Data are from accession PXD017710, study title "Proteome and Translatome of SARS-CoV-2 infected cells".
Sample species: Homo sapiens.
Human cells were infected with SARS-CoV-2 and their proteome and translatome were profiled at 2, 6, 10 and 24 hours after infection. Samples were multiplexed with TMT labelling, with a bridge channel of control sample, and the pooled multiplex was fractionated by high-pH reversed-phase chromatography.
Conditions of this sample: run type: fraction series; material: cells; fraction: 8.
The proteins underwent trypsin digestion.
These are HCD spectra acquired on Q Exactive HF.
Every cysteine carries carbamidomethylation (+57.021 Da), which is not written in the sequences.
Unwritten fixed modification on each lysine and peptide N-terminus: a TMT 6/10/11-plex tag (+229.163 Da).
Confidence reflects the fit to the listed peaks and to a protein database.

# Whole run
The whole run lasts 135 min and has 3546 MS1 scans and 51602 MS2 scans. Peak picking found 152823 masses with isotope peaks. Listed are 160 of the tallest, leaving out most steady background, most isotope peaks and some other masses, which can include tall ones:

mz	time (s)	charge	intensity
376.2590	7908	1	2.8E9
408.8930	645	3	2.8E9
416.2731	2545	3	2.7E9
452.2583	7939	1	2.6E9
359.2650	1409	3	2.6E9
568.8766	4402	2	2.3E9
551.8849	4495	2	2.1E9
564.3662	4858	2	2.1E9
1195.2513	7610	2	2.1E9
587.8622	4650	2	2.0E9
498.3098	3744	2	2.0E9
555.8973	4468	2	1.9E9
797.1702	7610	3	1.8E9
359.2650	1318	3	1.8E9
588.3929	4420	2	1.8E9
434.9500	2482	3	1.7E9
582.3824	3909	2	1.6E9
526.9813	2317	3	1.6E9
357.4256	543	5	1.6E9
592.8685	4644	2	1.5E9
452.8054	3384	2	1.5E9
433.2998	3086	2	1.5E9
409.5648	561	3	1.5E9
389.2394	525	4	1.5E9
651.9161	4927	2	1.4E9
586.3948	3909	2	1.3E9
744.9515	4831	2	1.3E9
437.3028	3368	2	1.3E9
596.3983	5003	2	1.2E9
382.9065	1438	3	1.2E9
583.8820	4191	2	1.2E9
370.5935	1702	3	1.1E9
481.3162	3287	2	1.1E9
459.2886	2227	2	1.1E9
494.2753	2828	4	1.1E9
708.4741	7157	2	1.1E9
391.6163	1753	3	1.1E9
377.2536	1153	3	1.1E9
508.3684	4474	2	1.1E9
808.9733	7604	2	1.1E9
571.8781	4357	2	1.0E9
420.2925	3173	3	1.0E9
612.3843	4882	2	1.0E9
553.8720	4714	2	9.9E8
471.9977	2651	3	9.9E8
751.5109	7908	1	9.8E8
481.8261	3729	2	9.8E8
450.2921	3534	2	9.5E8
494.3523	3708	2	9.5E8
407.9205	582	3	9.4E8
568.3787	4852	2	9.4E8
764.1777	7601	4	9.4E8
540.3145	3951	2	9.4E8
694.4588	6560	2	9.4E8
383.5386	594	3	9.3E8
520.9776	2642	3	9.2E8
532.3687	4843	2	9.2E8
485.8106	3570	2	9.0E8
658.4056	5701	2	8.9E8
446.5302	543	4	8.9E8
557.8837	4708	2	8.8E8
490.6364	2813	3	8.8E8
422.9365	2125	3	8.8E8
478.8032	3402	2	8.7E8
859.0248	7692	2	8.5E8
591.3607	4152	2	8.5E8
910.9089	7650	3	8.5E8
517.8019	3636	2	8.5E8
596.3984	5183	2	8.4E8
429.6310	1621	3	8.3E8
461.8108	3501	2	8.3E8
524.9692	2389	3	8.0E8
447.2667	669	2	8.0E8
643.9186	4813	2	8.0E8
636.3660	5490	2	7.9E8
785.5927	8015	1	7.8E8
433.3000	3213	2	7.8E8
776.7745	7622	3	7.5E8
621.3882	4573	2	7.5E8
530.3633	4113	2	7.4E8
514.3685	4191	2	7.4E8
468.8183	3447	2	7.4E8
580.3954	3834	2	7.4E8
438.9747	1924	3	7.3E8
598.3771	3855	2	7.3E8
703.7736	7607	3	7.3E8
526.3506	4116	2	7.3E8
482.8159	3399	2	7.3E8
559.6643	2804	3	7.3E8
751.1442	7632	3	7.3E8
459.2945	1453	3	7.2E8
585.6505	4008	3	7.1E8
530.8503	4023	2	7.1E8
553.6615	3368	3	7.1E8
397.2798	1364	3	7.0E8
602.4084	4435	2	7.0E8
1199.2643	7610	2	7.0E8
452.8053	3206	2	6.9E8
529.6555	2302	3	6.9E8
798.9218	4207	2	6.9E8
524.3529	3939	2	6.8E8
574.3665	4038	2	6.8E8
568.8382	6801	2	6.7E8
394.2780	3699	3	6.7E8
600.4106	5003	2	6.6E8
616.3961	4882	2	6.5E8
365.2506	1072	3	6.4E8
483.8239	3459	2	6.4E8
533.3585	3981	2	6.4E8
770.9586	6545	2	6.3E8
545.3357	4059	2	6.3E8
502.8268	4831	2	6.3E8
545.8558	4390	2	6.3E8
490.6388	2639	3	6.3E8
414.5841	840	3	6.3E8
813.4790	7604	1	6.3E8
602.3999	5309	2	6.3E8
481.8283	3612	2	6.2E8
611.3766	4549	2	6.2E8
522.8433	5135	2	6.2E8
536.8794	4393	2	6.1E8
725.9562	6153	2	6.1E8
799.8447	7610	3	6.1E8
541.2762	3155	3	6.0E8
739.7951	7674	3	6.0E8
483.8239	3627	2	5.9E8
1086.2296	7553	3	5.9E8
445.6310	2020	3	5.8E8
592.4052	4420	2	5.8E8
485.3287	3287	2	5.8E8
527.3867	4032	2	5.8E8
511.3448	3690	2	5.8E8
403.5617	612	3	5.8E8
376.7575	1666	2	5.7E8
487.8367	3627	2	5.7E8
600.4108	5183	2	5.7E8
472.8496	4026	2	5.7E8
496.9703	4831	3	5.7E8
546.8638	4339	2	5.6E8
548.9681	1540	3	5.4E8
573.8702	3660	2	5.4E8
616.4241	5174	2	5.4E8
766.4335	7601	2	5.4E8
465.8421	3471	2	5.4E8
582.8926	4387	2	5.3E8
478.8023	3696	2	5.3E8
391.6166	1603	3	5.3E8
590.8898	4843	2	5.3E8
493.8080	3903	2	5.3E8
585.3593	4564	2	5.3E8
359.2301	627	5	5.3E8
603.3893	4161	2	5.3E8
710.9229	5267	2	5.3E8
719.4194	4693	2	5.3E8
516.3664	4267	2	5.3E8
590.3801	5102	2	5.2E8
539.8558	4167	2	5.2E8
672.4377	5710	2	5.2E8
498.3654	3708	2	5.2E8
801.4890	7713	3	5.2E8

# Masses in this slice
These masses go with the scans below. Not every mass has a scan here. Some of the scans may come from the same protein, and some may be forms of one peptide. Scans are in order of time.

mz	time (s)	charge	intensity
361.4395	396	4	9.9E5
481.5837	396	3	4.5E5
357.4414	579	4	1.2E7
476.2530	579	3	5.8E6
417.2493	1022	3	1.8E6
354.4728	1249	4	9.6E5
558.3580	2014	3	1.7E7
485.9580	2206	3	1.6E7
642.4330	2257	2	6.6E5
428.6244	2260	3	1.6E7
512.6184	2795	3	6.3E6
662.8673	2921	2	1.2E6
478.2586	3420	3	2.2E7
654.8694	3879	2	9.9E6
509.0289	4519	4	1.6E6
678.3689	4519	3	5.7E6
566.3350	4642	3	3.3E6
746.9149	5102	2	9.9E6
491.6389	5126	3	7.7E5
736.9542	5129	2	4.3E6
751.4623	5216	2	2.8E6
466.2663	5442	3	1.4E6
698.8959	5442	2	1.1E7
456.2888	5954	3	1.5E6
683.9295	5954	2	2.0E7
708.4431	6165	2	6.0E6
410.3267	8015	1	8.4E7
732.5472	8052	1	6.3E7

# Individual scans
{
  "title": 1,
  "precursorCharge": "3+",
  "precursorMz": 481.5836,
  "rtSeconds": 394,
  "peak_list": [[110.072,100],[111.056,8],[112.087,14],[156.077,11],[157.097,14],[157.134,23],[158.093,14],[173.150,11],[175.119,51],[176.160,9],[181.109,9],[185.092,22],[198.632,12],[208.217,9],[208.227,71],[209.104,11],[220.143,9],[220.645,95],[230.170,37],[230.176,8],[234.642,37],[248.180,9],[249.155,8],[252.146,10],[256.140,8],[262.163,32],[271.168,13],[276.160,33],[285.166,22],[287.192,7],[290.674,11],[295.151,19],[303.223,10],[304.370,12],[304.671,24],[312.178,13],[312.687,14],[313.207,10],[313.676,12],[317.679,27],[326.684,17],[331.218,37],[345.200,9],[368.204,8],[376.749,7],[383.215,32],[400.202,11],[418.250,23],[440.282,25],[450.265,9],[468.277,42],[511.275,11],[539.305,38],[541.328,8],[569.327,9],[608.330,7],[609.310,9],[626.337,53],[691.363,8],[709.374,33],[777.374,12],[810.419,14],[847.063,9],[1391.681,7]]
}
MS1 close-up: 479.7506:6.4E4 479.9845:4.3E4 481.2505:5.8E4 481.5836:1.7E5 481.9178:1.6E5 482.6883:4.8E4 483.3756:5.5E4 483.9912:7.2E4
Sequence: THTTM[Oxidation]SGVAHR [0.99]
From: Propionyl-CoA carboxylase beta chain, mitochondrial (PCCB, P05166)
Peak labels:
- 175.12: y1
- 312.18: y2
- 383.22: y3
- 539.31: y5
- 626.34: y6
- 331.22: b1
- 468.28: b2
- 234.64: b2(2+)
- 569.33: b3
- 285.17: b3(2+)
- 158.09: y1-NH3
- 295.15: y2-NH3
- 608.33: y6-H2O
- 609.31: y6-NH3
- 709.37: y7-CH4SO
- 810.42: y8-CH4SO
- 450.27: b2-H2O
- 276.16: b3-H2O(2+)
- 326.68: b4-H2O(2+)
- 400.20: b5-H2O(2+)
- 303.22: a1
- 440.28: a2
- 541.33: a3
- 157.10: internal GV
- 181.11: internal AH-CO
- 209.10: internal AH
- 110.07: immonium H
- 112.09: immonium R-NH3
- 230.17: intact tag

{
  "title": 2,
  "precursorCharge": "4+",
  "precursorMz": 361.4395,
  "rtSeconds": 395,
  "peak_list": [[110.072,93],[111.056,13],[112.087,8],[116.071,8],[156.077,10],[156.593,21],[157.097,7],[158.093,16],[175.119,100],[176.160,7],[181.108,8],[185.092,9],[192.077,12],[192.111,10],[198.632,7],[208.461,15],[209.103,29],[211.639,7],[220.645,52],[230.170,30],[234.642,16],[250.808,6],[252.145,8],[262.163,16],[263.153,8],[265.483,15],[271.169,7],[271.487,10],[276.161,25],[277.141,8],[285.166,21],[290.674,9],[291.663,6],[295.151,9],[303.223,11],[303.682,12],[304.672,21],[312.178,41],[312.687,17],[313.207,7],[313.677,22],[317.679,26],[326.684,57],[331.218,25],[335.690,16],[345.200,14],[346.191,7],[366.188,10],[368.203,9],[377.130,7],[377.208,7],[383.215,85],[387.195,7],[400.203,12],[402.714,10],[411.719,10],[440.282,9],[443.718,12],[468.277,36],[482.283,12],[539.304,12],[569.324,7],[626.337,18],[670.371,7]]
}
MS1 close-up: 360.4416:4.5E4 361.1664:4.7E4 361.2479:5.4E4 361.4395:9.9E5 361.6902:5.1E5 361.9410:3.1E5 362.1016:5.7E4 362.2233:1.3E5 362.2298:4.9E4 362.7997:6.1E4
The same neutral mass as scan 1, in a different charge state and at about the same time. Shared peaks include that scan's b2(2+), b3, b3(2+), y1, y2, y3, y5 and y6.
Sequence: THTTM[Oxidation]SGVAHR [0.99]
From: Propionyl-CoA carboxylase beta chain, mitochondrial (PCCB, P05166)
Peak labels:
- 175.12: y1
- 312.18: y2
- 156.59: y2(2+)
- 383.22: y3
- 192.11: y3(2+)
- 482.28: y4
- 539.30: y5
- 626.34: y6
- 331.22: b1
- 468.28: b2
- 234.64: b2(2+)
- 569.32: b3
- 285.17: b3(2+)
- 670.37: b4
- 335.69: b4(2+)
- 158.09: y1-NH3
- 295.15: y2-NH3
- 366.19: y3-NH3
- 276.16: b3-H2O(2+)
- 326.68: b4-H2O(2+)
- 400.20: b5-H2O(2+)
- 443.72: b6-H2O(2+)
- 303.22: a1
- 440.28: a2
- 157.10: internal GV
- 181.11: internal AH-CO
- 209.10: internal AH
- 110.07: immonium H
- 112.09: immonium R-NH3
- 230.17: intact tag

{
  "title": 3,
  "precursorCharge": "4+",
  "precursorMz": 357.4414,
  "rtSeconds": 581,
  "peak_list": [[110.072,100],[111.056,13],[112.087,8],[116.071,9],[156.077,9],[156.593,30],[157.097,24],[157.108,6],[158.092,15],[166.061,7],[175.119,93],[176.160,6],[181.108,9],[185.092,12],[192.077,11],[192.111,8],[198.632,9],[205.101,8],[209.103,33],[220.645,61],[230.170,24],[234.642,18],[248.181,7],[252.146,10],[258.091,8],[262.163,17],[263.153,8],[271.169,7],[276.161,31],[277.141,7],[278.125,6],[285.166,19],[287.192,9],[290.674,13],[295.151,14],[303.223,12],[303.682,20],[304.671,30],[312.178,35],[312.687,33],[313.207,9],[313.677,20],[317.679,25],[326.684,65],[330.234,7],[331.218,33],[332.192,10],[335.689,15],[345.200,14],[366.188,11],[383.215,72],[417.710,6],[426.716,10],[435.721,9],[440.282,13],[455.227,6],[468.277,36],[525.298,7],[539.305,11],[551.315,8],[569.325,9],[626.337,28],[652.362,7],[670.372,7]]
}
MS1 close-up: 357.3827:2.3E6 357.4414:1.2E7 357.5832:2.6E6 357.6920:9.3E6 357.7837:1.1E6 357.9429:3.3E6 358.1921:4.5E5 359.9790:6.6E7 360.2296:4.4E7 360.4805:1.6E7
Compared with scan 2, the neutral mass is about 15.99 Da lighter. Recurring here: scan 2's b4(2+), y1, y2, y2(2+), y3, y3(2+), y5 and y6.
Sequence: THTTMSGVAHR [0.99]
From: Propionyl-CoA carboxylase beta chain, mitochondrial (PCCB, P05166)
Peak labels:
- 175.12: y1
- 312.18: y2
- 156.59: y2(2+)
- 383.22: y3
- 192.11: y3(2+)
- 539.31: y5
- 626.34: y6
- 331.22: b1
- 468.28: b2
- 234.64: b2(2+)
- 569.33: b3
- 285.17: b3(2+)
- 670.37: b4
- 335.69: b4(2+)
- 157.11: y1-H2O
- 158.09: y1-NH3
- 295.15: y2-NH3
- 551.32: b3-H2O
- 276.16: b3-H2O(2+)
- 652.36: b4-H2O
- 326.68: b4-H2O(2+)
- 435.72: b6-H2O(2+)
- 303.22: a1
- 440.28: a2
- 157.10: internal GV
- 181.11: internal AH-CO
- 209.10: internal AH
- 110.07: immonium H
- 112.09: immonium R-NH3
- 230.17: intact tag

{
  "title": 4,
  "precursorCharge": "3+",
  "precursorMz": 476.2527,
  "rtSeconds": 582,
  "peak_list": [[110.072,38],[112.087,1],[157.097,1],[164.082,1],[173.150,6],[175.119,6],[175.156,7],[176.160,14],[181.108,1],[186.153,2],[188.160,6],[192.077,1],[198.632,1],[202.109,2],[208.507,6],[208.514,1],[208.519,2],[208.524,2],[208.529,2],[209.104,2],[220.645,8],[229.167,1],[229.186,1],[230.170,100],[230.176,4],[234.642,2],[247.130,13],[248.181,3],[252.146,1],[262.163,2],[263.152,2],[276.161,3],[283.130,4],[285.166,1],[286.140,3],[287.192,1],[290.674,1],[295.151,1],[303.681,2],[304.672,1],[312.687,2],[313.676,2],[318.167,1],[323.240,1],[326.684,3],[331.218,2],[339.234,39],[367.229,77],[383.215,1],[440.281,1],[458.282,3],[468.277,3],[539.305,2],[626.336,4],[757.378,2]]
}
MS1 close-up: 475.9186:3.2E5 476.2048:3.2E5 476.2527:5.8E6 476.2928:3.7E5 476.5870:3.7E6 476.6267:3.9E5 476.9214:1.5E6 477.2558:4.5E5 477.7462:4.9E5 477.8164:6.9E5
The same neutral mass as scan 3, in a different charge state and at about the same time. The peaks in common include scan 3's b1, b2, b2(2+), b3(2+), y1, y3, y5 and y6.
Sequence: THTTMSGVAHR [0.99]
From: Propionyl-CoA carboxylase beta chain, mitochondrial (PCCB, P05166)
Peak labels:
- 175.12: y1
- 383.22: y3
- 539.31: y5
- 626.34: y6
- 313.68: y6(2+)
- 757.38: y7
- 331.22: b1
- 468.28: b2
- 234.64: b2(2+)
- 285.17: b3(2+)
- 295.15: y2-NH3
- 276.16: b3-H2O(2+)
- 326.68: b4-H2O(2+)
- 440.28: a2
- 110.07: immonium H
- 112.09: immonium R-NH3
- 230.17: intact tag

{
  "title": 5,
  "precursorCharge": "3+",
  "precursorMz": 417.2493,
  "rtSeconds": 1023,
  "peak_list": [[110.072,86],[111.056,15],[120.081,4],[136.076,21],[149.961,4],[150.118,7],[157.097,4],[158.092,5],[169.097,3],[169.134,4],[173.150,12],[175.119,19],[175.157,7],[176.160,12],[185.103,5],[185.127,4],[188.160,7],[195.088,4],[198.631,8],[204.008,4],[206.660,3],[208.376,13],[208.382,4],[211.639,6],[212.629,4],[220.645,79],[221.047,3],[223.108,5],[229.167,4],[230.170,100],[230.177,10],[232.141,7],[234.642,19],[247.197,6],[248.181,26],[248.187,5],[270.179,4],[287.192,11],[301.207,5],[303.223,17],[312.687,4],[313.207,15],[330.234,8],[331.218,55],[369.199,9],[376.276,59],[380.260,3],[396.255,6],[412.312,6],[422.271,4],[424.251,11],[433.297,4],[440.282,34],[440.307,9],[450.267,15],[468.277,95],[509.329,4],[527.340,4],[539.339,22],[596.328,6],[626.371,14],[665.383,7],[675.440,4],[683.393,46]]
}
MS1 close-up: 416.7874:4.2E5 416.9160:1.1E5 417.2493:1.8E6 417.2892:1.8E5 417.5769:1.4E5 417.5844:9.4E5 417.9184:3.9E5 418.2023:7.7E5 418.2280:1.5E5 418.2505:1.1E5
Sequence: THVGSYK [0.99]
From: G-rich sequence factor 1 (GRSF1, Q12849)
Peak labels:
- 376.28: y1
- 539.34: y2
- 626.37: y3
- 683.39: y4
- 331.22: b1
- 468.28: b2
- 234.64: b2(2+)
- 312.69: b4(2+)
- 665.38: y4-H2O
- 450.27: b2-H2O
- 303.22: a1
- 440.28: a2
- 157.10: internal VG
- 110.07: immonium H
- 136.08: immonium Y
- 230.17: intact tag

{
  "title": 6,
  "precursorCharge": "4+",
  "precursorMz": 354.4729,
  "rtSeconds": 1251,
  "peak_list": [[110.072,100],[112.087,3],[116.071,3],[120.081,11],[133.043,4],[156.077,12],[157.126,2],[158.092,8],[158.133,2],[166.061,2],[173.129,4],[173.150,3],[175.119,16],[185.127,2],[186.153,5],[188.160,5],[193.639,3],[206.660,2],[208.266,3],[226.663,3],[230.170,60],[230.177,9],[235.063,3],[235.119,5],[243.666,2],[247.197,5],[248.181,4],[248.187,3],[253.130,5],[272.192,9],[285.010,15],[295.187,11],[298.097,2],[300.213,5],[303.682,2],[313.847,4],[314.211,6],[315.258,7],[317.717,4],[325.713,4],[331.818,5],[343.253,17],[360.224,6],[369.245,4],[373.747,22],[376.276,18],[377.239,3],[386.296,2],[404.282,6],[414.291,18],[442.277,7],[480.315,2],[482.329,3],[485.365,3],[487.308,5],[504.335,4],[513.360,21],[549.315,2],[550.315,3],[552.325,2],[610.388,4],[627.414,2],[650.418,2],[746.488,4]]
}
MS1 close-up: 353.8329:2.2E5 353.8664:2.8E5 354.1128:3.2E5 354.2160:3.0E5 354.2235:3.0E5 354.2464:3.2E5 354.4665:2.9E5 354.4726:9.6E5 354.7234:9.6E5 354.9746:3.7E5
Sequence: RLQFHQK [0.95]
From: Protein ITPRID2 (ITPRID2, P28290)
Peak labels:
- 376.28: y1
- 504.34: y2
- 193.64: b1(2+)
- 627.41: b3
- 314.21: b3(2+)
- 487.31: y2-NH3
- 482.33: b2-NH3
- 610.39: b3-NH3
- 110.07: immonium H
- 112.09: immonium R-NH3
- 120.08: immonium F
- 230.17: intact tag

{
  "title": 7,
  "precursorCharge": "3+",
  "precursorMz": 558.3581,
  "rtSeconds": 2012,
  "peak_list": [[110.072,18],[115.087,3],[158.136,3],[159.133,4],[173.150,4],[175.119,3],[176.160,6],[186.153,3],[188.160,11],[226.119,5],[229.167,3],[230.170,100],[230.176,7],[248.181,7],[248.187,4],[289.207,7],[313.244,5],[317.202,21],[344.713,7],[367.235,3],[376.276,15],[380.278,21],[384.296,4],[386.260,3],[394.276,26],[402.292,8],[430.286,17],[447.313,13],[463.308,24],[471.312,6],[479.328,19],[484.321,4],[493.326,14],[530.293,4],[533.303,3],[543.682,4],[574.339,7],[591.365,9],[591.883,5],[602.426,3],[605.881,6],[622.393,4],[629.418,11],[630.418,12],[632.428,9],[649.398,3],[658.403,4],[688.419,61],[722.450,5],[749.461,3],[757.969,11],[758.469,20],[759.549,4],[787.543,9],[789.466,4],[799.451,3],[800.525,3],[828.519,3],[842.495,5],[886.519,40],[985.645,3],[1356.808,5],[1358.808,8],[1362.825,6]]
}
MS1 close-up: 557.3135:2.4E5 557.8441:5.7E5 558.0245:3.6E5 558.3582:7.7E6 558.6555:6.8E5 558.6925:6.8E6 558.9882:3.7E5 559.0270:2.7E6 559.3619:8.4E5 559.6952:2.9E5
Sequence: SLKPTPQSK [0.99]
From: Espin (ESPN, B1AK53)
Peak labels:
- 376.28: y1
- 463.31: y2
- 591.37: y3
- 688.42: y4
- 344.71: y4(2+)
- 789.47: y5
- 886.52: y6
- 622.39: y7(2+)
- 317.20: b1
- 430.29: b2
- 787.54: b3
- 394.28: b3(2+)
- 985.65: b5
- 493.33: b5(2+)
- 605.88: b7(2+)
- 649.40: b8(2+)
- 574.34: y3-NH3
- 484.32: b5-H2O(2+)
- 289.21: a1
- 402.29: a2
- 759.55: a3
- 226.12: internal PQ
- 230.17: intact tag

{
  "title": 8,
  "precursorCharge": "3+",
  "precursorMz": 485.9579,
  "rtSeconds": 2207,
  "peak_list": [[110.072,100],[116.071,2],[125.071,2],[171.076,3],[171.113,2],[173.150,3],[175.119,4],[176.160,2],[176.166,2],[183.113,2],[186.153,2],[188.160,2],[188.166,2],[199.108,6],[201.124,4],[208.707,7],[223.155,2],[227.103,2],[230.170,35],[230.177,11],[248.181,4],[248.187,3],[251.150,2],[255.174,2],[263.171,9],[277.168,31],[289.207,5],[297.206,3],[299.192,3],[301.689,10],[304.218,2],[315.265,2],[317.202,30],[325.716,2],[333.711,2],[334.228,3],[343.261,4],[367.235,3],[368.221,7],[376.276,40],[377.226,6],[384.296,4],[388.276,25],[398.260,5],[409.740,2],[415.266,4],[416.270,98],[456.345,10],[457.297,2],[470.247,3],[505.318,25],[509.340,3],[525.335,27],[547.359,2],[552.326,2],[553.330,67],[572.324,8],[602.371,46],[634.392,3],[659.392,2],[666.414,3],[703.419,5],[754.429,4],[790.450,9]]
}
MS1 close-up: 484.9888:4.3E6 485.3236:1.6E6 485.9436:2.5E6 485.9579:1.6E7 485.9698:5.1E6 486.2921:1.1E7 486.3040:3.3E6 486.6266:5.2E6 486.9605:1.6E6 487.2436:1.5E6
Sequence: SVHISTPEK [0.99]
From: Protein ITPRID2 (ITPRID2, P28290)
Peak labels:
- 376.28: y1
- 505.32: y2
- 602.37: y3
- 301.69: y3(2+)
- 703.42: y4
- 790.45: y5
- 317.20: b1
- 416.27: b2
- 553.33: b3
- 277.17: b3(2+)
- 666.41: b4
- 333.71: b4(2+)
- 377.23: b5(2+)
- 398.26: b2-H2O
- 368.22: b5-H2O(2+)
- 289.21: a1
- 388.28: a2
- 525.34: a3
- 171.11: internal TP-CO
- 183.11: internal IS-H2O
- 199.11: internal TP
- 201.12: internal IS
- 223.16: internal HI-CO
- 227.10: internal PE
- 251.15: internal HI
- 110.07: immonium H
- 230.17: intact tag

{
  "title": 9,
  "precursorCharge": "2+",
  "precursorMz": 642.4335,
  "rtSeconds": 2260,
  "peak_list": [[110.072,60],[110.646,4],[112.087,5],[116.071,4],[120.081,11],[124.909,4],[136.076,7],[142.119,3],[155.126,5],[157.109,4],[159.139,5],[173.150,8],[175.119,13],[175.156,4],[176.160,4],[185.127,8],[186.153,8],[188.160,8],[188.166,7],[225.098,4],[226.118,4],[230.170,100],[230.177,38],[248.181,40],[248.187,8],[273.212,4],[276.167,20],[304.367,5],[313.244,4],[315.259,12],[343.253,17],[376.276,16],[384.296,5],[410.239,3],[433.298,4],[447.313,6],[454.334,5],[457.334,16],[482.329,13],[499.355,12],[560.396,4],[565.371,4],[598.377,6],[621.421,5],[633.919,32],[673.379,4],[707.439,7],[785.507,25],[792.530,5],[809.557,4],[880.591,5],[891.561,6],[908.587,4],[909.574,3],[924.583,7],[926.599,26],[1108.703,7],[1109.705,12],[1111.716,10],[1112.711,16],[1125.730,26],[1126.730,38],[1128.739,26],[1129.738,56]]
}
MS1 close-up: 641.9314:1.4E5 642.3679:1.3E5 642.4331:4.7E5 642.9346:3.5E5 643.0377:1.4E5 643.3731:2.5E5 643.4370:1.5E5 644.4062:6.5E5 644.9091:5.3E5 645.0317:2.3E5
Sequence: IRPQLAK [0.95]
From: Kinesin-like protein KIF21A (KIF21A, Q7Z4S6)
Peak labels:
- 376.28: y1
- 447.31: y2
- 560.40: y3
- 785.51: y5
- 343.25: b1
- 499.36: b2
- 908.59: b6
- 924.58: y6-NH3
- 482.33: b2-NH3
- 707.44: b4-NH3
- 891.56: b6-NH3
- 315.26: a1
- 880.59: a6
- 633.92: precursor-NH3(2+)
- 112.09: immonium R-NH3
- 230.17: intact tag

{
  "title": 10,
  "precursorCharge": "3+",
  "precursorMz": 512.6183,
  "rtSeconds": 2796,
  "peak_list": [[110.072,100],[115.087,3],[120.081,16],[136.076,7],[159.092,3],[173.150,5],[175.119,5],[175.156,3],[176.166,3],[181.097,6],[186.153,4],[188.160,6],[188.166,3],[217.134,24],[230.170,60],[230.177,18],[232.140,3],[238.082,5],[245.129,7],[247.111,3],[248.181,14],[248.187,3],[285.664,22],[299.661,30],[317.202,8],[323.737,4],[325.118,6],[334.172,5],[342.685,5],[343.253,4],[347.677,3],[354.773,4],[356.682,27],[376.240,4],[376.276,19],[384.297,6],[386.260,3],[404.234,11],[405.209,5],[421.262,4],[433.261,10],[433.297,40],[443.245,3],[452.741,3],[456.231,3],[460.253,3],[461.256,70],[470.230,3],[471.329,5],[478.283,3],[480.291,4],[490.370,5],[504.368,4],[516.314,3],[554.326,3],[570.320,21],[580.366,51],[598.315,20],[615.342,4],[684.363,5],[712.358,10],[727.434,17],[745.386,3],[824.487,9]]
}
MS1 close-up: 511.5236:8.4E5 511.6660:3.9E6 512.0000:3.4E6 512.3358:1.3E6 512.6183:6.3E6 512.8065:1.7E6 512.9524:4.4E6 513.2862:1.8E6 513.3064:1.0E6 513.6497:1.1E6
Sequence: SSGHNPFFGK [0.99]
From: Protein DOP1B (DOP1B, Q9Y3R5)
Peak labels:
- 376.28: y1
- 433.30: y2
- 580.37: y3
- 727.43: y4
- 824.49: y5
- 317.20: b1
- 404.23: b2
- 461.26: b3
- 598.32: b4
- 299.66: b4(2+)
- 712.36: b5
- 356.68: b5(2+)
- 405.21: b6(2+)
- 443.25: b3-H2O
- 347.68: b5-H2O(2+)
- 470.23: b7-NH3(2+)
- 376.24: a2
- 433.26: a3
- 570.32: a4
- 684.36: a5
- 217.13: internal PF-CO
- 245.13: internal PF
- 110.07: immonium H
- 120.08: immonium F
- 230.17: intact tag

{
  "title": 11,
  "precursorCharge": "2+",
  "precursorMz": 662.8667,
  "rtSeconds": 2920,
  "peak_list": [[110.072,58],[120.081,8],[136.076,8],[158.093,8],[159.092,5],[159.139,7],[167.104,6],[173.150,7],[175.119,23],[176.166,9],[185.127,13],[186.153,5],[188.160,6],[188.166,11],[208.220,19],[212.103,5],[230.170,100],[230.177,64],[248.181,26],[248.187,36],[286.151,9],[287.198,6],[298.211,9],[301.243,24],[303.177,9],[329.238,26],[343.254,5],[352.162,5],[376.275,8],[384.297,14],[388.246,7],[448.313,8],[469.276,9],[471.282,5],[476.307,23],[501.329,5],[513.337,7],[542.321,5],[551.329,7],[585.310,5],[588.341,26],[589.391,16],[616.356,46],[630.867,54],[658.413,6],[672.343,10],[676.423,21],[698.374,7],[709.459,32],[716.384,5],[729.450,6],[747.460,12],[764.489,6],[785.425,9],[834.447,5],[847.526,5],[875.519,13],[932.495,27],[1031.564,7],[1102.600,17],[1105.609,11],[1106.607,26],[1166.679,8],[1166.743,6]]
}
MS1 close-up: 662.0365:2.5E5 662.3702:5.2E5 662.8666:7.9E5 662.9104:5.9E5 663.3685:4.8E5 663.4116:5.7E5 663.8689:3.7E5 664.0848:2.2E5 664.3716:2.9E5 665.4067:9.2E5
Sequence: VFLSAQM[Oxidation]QR [0.99]
From: Protein ITPRID2 (ITPRID2, P28290)
Peak labels:
- 175.12: y1
- 303.18: y2
- 329.24: b1
- 476.31: b2
- 589.39: b3
- 676.42: b4
- 747.46: b5
- 875.52: b6
- 158.09: y1-NH3
- 286.15: y2-NH3
- 585.31: y5-CH4SO
- 672.34: y6-CH4SO
- 785.43: y7-CH4SO
- 932.50: y8-CH4SO
- 658.41: b4-H2O
- 729.45: b5-H2O
- 301.24: a1
- 448.31: a2
- 847.53: a6
- 630.87: precursor-CH4SO(2+)
- 120.08: immonium F
- 230.17: intact tag

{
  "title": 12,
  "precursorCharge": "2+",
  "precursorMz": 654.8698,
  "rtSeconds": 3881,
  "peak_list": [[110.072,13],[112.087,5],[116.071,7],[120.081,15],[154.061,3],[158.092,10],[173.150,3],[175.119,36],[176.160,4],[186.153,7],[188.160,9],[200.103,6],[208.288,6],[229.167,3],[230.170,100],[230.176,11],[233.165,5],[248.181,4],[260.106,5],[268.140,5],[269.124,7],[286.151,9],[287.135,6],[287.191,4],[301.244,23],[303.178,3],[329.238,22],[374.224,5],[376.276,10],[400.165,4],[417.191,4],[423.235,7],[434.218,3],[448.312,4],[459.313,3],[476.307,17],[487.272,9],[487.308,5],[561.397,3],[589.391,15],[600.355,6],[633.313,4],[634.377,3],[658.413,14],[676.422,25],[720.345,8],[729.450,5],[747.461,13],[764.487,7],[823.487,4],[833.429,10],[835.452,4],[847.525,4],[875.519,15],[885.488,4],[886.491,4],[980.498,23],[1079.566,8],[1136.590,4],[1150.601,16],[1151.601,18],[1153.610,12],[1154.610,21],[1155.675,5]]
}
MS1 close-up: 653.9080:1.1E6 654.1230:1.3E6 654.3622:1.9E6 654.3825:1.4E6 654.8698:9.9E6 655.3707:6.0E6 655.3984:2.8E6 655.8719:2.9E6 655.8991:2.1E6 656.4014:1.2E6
Compared with scan 11, the neutral mass is about 15.99 Da lighter. Shared peaks include scan 11's b1, b2, b3, b4, b5, b6, y1 and y2.
Sequence: VFLSAQMQR [0.99]
From: Protein ITPRID2 (ITPRID2, P28290)
Peak labels:
- 175.12: y1
- 303.18: y2
- 434.22: y3
- 633.31: y5
- 720.35: y6
- 833.43: y7
- 980.50: y8
- 329.24: b1
- 476.31: b2
- 589.39: b3
- 676.42: b4
- 747.46: b5
- 875.52: b6
- 158.09: y1-NH3
- 286.15: y2-NH3
- 417.19: y3-NH3
- 658.41: b4-H2O
- 729.45: b5-H2O
- 301.24: a1
- 448.31: a2
- 561.40: a3
- 847.53: a6
- 200.10: internal AQ
- 260.11: internal QM
- 269.12: internal SAQ-H2O
- 287.14: internal SAQ
- 112.09: immonium R-NH3
- 120.08: immonium F
- 230.17: intact tag

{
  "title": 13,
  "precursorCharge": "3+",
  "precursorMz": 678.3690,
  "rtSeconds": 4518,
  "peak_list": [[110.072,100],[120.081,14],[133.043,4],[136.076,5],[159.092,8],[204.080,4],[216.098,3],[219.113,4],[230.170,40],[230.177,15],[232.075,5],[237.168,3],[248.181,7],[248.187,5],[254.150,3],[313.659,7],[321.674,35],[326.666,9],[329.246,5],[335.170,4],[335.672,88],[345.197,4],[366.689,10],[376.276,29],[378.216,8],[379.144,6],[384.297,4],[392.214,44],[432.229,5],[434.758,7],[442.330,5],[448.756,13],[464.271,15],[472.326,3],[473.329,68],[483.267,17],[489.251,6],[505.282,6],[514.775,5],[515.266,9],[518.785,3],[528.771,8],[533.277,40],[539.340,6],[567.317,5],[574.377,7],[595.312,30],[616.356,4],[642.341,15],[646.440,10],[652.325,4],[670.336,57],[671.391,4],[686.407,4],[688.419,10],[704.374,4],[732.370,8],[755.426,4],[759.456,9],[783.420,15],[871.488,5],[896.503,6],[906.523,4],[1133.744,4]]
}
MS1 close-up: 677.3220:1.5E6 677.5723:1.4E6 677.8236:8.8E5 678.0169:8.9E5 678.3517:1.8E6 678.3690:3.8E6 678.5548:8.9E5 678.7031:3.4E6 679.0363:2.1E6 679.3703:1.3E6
Sequence: DSTHLICAFANTPK [0.99]
From: DNA repair protein XRCC1 (XRCC1, P18887)
Peak labels:
- 376.28: y1
- 473.33: y2
- 237.17: y2(2+)
- 574.38: y3
- 688.42: y4
- 759.46: y5
- 906.52: y6
- 345.20: b1
- 432.23: b2
- 533.28: b3
- 670.34: b4
- 335.67: b4(2+)
- 783.42: b5
- 392.21: b5(2+)
- 896.50: b6
- 448.76: b6(2+)
- 528.77: b7(2+)
- 671.39: y4-NH3
- 515.27: b3-H2O
- 652.33: b4-H2O
- 326.67: b4-H2O(2+)
- 505.28: a3
- 642.34: a4
- 755.43: a5
- 204.08: internal CA-CO
- 216.10: internal NT
- 219.11: internal AF
- 232.08: internal CA
- 379.14: internal CAF
- 110.07: immonium H
- 120.08: immonium F
- 133.04: immonium C(cam)
- 230.17: intact tag

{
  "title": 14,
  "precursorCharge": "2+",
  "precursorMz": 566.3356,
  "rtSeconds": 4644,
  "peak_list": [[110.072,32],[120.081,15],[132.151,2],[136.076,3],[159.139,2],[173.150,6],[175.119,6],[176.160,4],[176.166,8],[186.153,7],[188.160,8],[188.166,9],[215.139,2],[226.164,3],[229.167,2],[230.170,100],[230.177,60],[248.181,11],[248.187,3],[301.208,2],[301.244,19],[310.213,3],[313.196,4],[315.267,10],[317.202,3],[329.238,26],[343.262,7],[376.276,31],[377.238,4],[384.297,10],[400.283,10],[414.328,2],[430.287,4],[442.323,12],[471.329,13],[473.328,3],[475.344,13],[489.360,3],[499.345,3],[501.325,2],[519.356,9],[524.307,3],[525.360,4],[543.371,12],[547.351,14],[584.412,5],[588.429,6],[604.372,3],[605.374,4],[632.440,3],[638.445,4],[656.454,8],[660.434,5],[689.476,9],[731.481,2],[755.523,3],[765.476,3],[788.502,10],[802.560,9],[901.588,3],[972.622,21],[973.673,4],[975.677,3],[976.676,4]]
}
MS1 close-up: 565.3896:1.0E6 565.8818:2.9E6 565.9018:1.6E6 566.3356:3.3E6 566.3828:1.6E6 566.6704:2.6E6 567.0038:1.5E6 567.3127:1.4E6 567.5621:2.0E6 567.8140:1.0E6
Sequence: unidentified

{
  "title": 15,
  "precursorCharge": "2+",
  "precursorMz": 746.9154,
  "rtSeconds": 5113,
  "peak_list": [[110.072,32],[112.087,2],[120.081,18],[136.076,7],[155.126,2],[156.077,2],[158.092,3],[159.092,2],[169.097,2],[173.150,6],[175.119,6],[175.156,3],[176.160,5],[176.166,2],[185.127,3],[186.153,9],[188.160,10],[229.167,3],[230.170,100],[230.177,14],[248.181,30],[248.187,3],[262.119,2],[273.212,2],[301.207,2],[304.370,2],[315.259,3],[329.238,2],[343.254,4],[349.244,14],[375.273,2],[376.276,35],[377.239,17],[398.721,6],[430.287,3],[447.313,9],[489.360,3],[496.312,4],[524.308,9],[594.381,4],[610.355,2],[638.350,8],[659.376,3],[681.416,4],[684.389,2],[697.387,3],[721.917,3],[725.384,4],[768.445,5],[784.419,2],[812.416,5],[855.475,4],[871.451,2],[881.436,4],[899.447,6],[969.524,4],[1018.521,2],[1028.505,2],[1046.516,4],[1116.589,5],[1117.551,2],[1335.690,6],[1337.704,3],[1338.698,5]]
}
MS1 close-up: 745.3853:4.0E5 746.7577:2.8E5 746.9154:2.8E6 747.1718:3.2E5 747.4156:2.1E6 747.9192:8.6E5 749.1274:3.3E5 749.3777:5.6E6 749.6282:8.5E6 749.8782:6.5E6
Sequence: FFNSSSFAK [0.99]
From: Protein ITPRID2 (ITPRID2, P28290)
Peak labels:
- 376.28: y1
- 447.31: y2
- 594.38: y3
- 681.42: y4
- 768.45: y5
- 855.48: y6
- 969.52: y7
- 1116.59: y8
- 377.24: b1
- 524.31: b2
- 638.35: b3
- 725.38: b4
- 812.42: b5
- 899.45: b6
- 1046.52: b7
- 1117.55: b8
- 430.29: y2-NH3
- 881.44: b6-H2O
- 1028.51: b7-H2O
- 349.24: a1
- 496.31: a2
- 610.36: a3
- 697.39: a4
- 784.42: a5
- 871.45: a6
- 1018.52: a7
- 120.08: immonium F
- 230.17: intact tag

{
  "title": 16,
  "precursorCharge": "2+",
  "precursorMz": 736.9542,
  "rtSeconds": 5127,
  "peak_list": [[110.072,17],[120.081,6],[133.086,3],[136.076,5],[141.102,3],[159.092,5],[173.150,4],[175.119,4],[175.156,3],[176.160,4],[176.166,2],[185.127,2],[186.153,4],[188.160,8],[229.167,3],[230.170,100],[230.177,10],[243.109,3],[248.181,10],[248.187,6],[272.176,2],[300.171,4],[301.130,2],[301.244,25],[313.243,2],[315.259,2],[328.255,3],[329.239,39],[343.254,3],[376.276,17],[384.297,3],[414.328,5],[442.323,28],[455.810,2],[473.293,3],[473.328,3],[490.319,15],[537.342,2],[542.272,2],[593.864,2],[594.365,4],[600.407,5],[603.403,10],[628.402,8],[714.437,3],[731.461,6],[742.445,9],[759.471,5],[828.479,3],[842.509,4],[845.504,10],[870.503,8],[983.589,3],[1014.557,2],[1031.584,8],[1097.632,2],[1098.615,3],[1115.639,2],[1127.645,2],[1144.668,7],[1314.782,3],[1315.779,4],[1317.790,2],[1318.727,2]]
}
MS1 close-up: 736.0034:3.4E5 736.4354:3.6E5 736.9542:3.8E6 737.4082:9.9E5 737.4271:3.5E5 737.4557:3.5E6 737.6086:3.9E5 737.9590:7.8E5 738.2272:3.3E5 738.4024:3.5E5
Sequence: VLWNQLNK [0.99]
From: Protein DOP1B (DOP1B, Q9Y3R5)
Peak labels:
- 376.28: y1
- 490.32: y2
- 603.40: y3
- 731.46: y4
- 845.50: y5
- 1031.58: y6
- 1144.67: y7
- 329.24: b1
- 442.32: b2
- 628.40: b3
- 742.45: b4
- 870.50: b5
- 983.59: b6
- 1097.63: b7
- 473.29: y2-NH3
- 714.44: y4-NH3
- 828.48: y5-NH3
- 1014.56: y6-NH3
- 1127.65: y7-NH3
- 301.24: a1
- 414.33: a2
- 600.41: a3
- 842.51: a5
- 243.11: internal NQ
- 272.18: internal LW-CO
- 300.17: internal LW
- 301.13: internal WN
- 542.27: internal LWNQ
- 159.09: immonium W
- 230.17: intact tag

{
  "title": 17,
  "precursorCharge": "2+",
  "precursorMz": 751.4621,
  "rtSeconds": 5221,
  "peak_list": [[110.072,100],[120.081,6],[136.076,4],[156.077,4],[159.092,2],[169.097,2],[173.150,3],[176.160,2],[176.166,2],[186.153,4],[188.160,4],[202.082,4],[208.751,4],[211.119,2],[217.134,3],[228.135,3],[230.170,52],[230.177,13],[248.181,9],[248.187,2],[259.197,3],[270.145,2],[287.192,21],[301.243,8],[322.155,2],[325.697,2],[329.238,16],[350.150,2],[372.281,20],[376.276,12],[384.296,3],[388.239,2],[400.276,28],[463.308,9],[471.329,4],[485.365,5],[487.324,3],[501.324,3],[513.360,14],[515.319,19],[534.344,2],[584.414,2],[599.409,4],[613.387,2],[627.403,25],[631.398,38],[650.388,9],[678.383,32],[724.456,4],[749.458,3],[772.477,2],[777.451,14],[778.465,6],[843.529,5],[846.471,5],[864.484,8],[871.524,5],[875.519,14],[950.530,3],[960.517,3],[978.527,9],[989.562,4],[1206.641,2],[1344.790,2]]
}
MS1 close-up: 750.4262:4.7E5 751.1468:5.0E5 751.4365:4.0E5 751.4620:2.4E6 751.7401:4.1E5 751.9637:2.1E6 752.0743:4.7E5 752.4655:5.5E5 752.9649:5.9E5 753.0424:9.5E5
Sequence: GIINPFPASK [0.99]
From: Kinesin-like protein KIF21A (KIF21A, Q7Z4S6)
Peak labels:
- 376.28: y1
- 463.31: y2
- 534.34: y3
- 631.40: y4
- 778.47: y5
- 875.52: y6
- 989.56: y7
- 287.19: b1
- 400.28: b2
- 513.36: b3
- 627.40: b4
- 724.46: b5
- 871.52: b6
- 613.39: y4-H2O
- 259.20: a1
- 372.28: a2
- 485.37: a3
- 599.41: a4
- 843.53: a6
- 120.08: immonium F
- 230.17: intact tag

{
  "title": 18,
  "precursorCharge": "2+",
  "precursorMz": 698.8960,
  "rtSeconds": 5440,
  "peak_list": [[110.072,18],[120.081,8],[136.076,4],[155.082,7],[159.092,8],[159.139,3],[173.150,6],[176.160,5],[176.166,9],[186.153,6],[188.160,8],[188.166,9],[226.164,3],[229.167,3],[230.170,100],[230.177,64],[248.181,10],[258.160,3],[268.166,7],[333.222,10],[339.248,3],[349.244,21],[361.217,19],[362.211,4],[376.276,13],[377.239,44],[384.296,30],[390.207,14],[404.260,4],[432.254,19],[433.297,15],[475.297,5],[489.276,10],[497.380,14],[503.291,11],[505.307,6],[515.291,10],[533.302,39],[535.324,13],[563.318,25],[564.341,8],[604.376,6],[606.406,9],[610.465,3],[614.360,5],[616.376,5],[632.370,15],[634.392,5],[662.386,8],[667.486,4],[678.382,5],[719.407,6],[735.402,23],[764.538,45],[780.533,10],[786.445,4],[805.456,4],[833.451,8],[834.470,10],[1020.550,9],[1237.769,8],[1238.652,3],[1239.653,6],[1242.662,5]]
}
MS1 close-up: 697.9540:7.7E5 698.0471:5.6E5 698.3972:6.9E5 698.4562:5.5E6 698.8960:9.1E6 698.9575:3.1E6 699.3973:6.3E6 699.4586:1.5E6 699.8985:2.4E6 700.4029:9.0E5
Sequence: FWVGNMGK [0.99]
From: Peroxisomal acyl-coenzyme A oxidase 3 (ACOX3, O15254)
Peak labels:
- 376.28: y1
- 433.30: y2
- 564.34: y3
- 678.38: y4
- 735.40: y5
- 834.47: y6
- 1020.55: y7
- 377.24: b1
- 563.32: b2
- 662.39: b3
- 719.41: b4
- 833.45: b5
- 349.24: a1
- 535.32: a2
- 634.39: a3
- 805.46: a5
- 120.08: immonium F
- 159.09: immonium W
- 230.17: intact tag

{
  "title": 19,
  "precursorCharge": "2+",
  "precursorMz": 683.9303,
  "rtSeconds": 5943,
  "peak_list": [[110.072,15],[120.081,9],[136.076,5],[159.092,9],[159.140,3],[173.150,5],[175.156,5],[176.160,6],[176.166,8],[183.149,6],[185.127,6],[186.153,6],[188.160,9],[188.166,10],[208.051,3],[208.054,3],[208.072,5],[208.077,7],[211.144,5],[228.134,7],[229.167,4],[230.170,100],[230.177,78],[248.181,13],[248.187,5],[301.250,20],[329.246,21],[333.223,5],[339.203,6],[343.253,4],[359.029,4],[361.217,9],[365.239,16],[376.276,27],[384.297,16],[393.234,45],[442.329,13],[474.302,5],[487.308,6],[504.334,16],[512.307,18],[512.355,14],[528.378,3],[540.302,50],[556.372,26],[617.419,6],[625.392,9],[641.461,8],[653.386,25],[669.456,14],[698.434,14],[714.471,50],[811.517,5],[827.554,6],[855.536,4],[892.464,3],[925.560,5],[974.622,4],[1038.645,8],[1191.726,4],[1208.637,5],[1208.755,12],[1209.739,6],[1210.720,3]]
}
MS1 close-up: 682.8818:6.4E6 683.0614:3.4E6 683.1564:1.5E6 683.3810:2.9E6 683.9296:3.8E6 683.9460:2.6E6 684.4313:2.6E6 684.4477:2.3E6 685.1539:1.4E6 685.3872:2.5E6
Sequence: YFLPLQK [0.99]
From: Protein DOP1B (DOP1B, Q9Y3R5)
Peak labels:
- 376.28: y1
- 504.33: y2
- 617.42: y3
- 714.47: y4
- 827.55: y5
- 974.62: y6
- 393.23: b1
- 540.30: b2
- 653.39: b3
- 487.31: y2-NH3
- 365.24: a1
- 512.31: a2
- 625.39: a3
- 339.20: internal PLQ
- 120.08: immonium F
- 136.08: immonium Y
- 230.17: intact tag

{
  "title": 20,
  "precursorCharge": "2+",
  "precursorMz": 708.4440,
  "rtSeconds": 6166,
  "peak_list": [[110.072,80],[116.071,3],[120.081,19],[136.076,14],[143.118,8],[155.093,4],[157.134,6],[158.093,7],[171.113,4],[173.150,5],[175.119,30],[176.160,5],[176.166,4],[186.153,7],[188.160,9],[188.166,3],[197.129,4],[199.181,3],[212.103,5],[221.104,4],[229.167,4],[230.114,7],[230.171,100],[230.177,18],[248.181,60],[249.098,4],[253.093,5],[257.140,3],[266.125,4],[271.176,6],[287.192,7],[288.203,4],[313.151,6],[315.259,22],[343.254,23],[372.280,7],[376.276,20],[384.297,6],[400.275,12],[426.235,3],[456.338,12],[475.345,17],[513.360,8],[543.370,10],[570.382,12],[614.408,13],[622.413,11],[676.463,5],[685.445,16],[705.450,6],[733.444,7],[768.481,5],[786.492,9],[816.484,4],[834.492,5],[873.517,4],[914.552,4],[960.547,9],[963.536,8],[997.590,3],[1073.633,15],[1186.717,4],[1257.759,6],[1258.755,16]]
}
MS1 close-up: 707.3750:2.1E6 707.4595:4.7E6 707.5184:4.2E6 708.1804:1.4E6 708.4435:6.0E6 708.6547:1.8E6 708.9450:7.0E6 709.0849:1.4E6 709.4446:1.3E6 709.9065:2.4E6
Sequence: ILSAATQTLLR [0.99]
From: Protein DOP1B (DOP1B, Q9Y3R5)
Peak labels:
- 175.12: y1
- 288.20: y2
- 873.52: y8
- 960.55: y9
- 1073.63: y10
- 343.25: b1
- 456.34: b2
- 543.37: b3
- 614.41: b4
- 685.45: b5
- 786.49: b6
- 914.55: b7
- 158.09: y1-NH3
- 271.18: y2-NH3
- 768.48: b6-H2O
- 997.59: b8-H2O
- 315.26: a1
- 212.10: internal SAA-H2O
- 230.11: internal SAA
- 230.17: intact tag

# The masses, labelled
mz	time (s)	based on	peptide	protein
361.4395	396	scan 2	THTTM[Oxidation]SGVAHR	PCCB
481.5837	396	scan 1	THTTM[Oxidation]SGVAHR	PCCB
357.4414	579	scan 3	THTTMSGVAHR	PCCB
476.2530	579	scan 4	THTTMSGVAHR	PCCB
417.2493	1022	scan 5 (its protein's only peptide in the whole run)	THVGSYK	GRSF1 (rests on one peptide)
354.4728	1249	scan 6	RLQFHQK	ITPRID2
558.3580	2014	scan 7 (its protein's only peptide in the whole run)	SLKPTPQSK	ESPN (rests on one peptide)
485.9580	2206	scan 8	SVHISTPEK	ITPRID2
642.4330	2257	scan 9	IRPQLAK	KIF21A
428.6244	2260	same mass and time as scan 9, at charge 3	IRPQLAK	KIF21A
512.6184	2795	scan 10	SSGHNPFFGK	DOP1B
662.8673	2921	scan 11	VFLSAQM[Oxidation]QR	ITPRID2
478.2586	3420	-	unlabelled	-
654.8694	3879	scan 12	VFLSAQMQR	ITPRID2
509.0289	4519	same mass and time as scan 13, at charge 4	DSTHLICAFANTPK	XRCC1
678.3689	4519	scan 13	DSTHLICAFANTPK	XRCC1
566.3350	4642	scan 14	unlabelled	-
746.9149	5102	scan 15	FFNSSSFAK	ITPRID2
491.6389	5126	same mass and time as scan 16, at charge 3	VLWNQLNK	DOP1B
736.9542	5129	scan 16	VLWNQLNK	DOP1B
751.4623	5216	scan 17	GIINPFPASK	KIF21A
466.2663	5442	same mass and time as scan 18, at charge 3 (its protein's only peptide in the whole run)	FWVGNMGK	ACOX3 (rests on one peptide)
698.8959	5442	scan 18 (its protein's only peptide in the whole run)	FWVGNMGK	ACOX3 (rests on one peptide)
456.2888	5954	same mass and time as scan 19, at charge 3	YFLPLQK	DOP1B
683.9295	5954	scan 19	YFLPLQK	DOP1B
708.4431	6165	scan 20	ILSAATQTLLR	DOP1B
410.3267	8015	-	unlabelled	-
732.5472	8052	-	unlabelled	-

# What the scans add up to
- Scans 6, 8, 11, 12 and 15: 4 peptides of Protein ITPRID2 (ITPRID2, P28290). These scans cover residues 144-150, 204-212, 218-226 and 437-445 of its 1259 residues.
- Scans 9 and 17: 2 peptides of Kinesin-like protein KIF21A (KIF21A, Q7Z4S6). These scans cover residues 16-22 and 1321-1330 of its 1674 residues.
- Scans 10, 16, 19 and 20: 4 peptides of Protein DOP1B (DOP1B, Q9Y3R5). These scans cover residues 132-138, 277-287, 840-849 and 879-886 of its 2298 residues.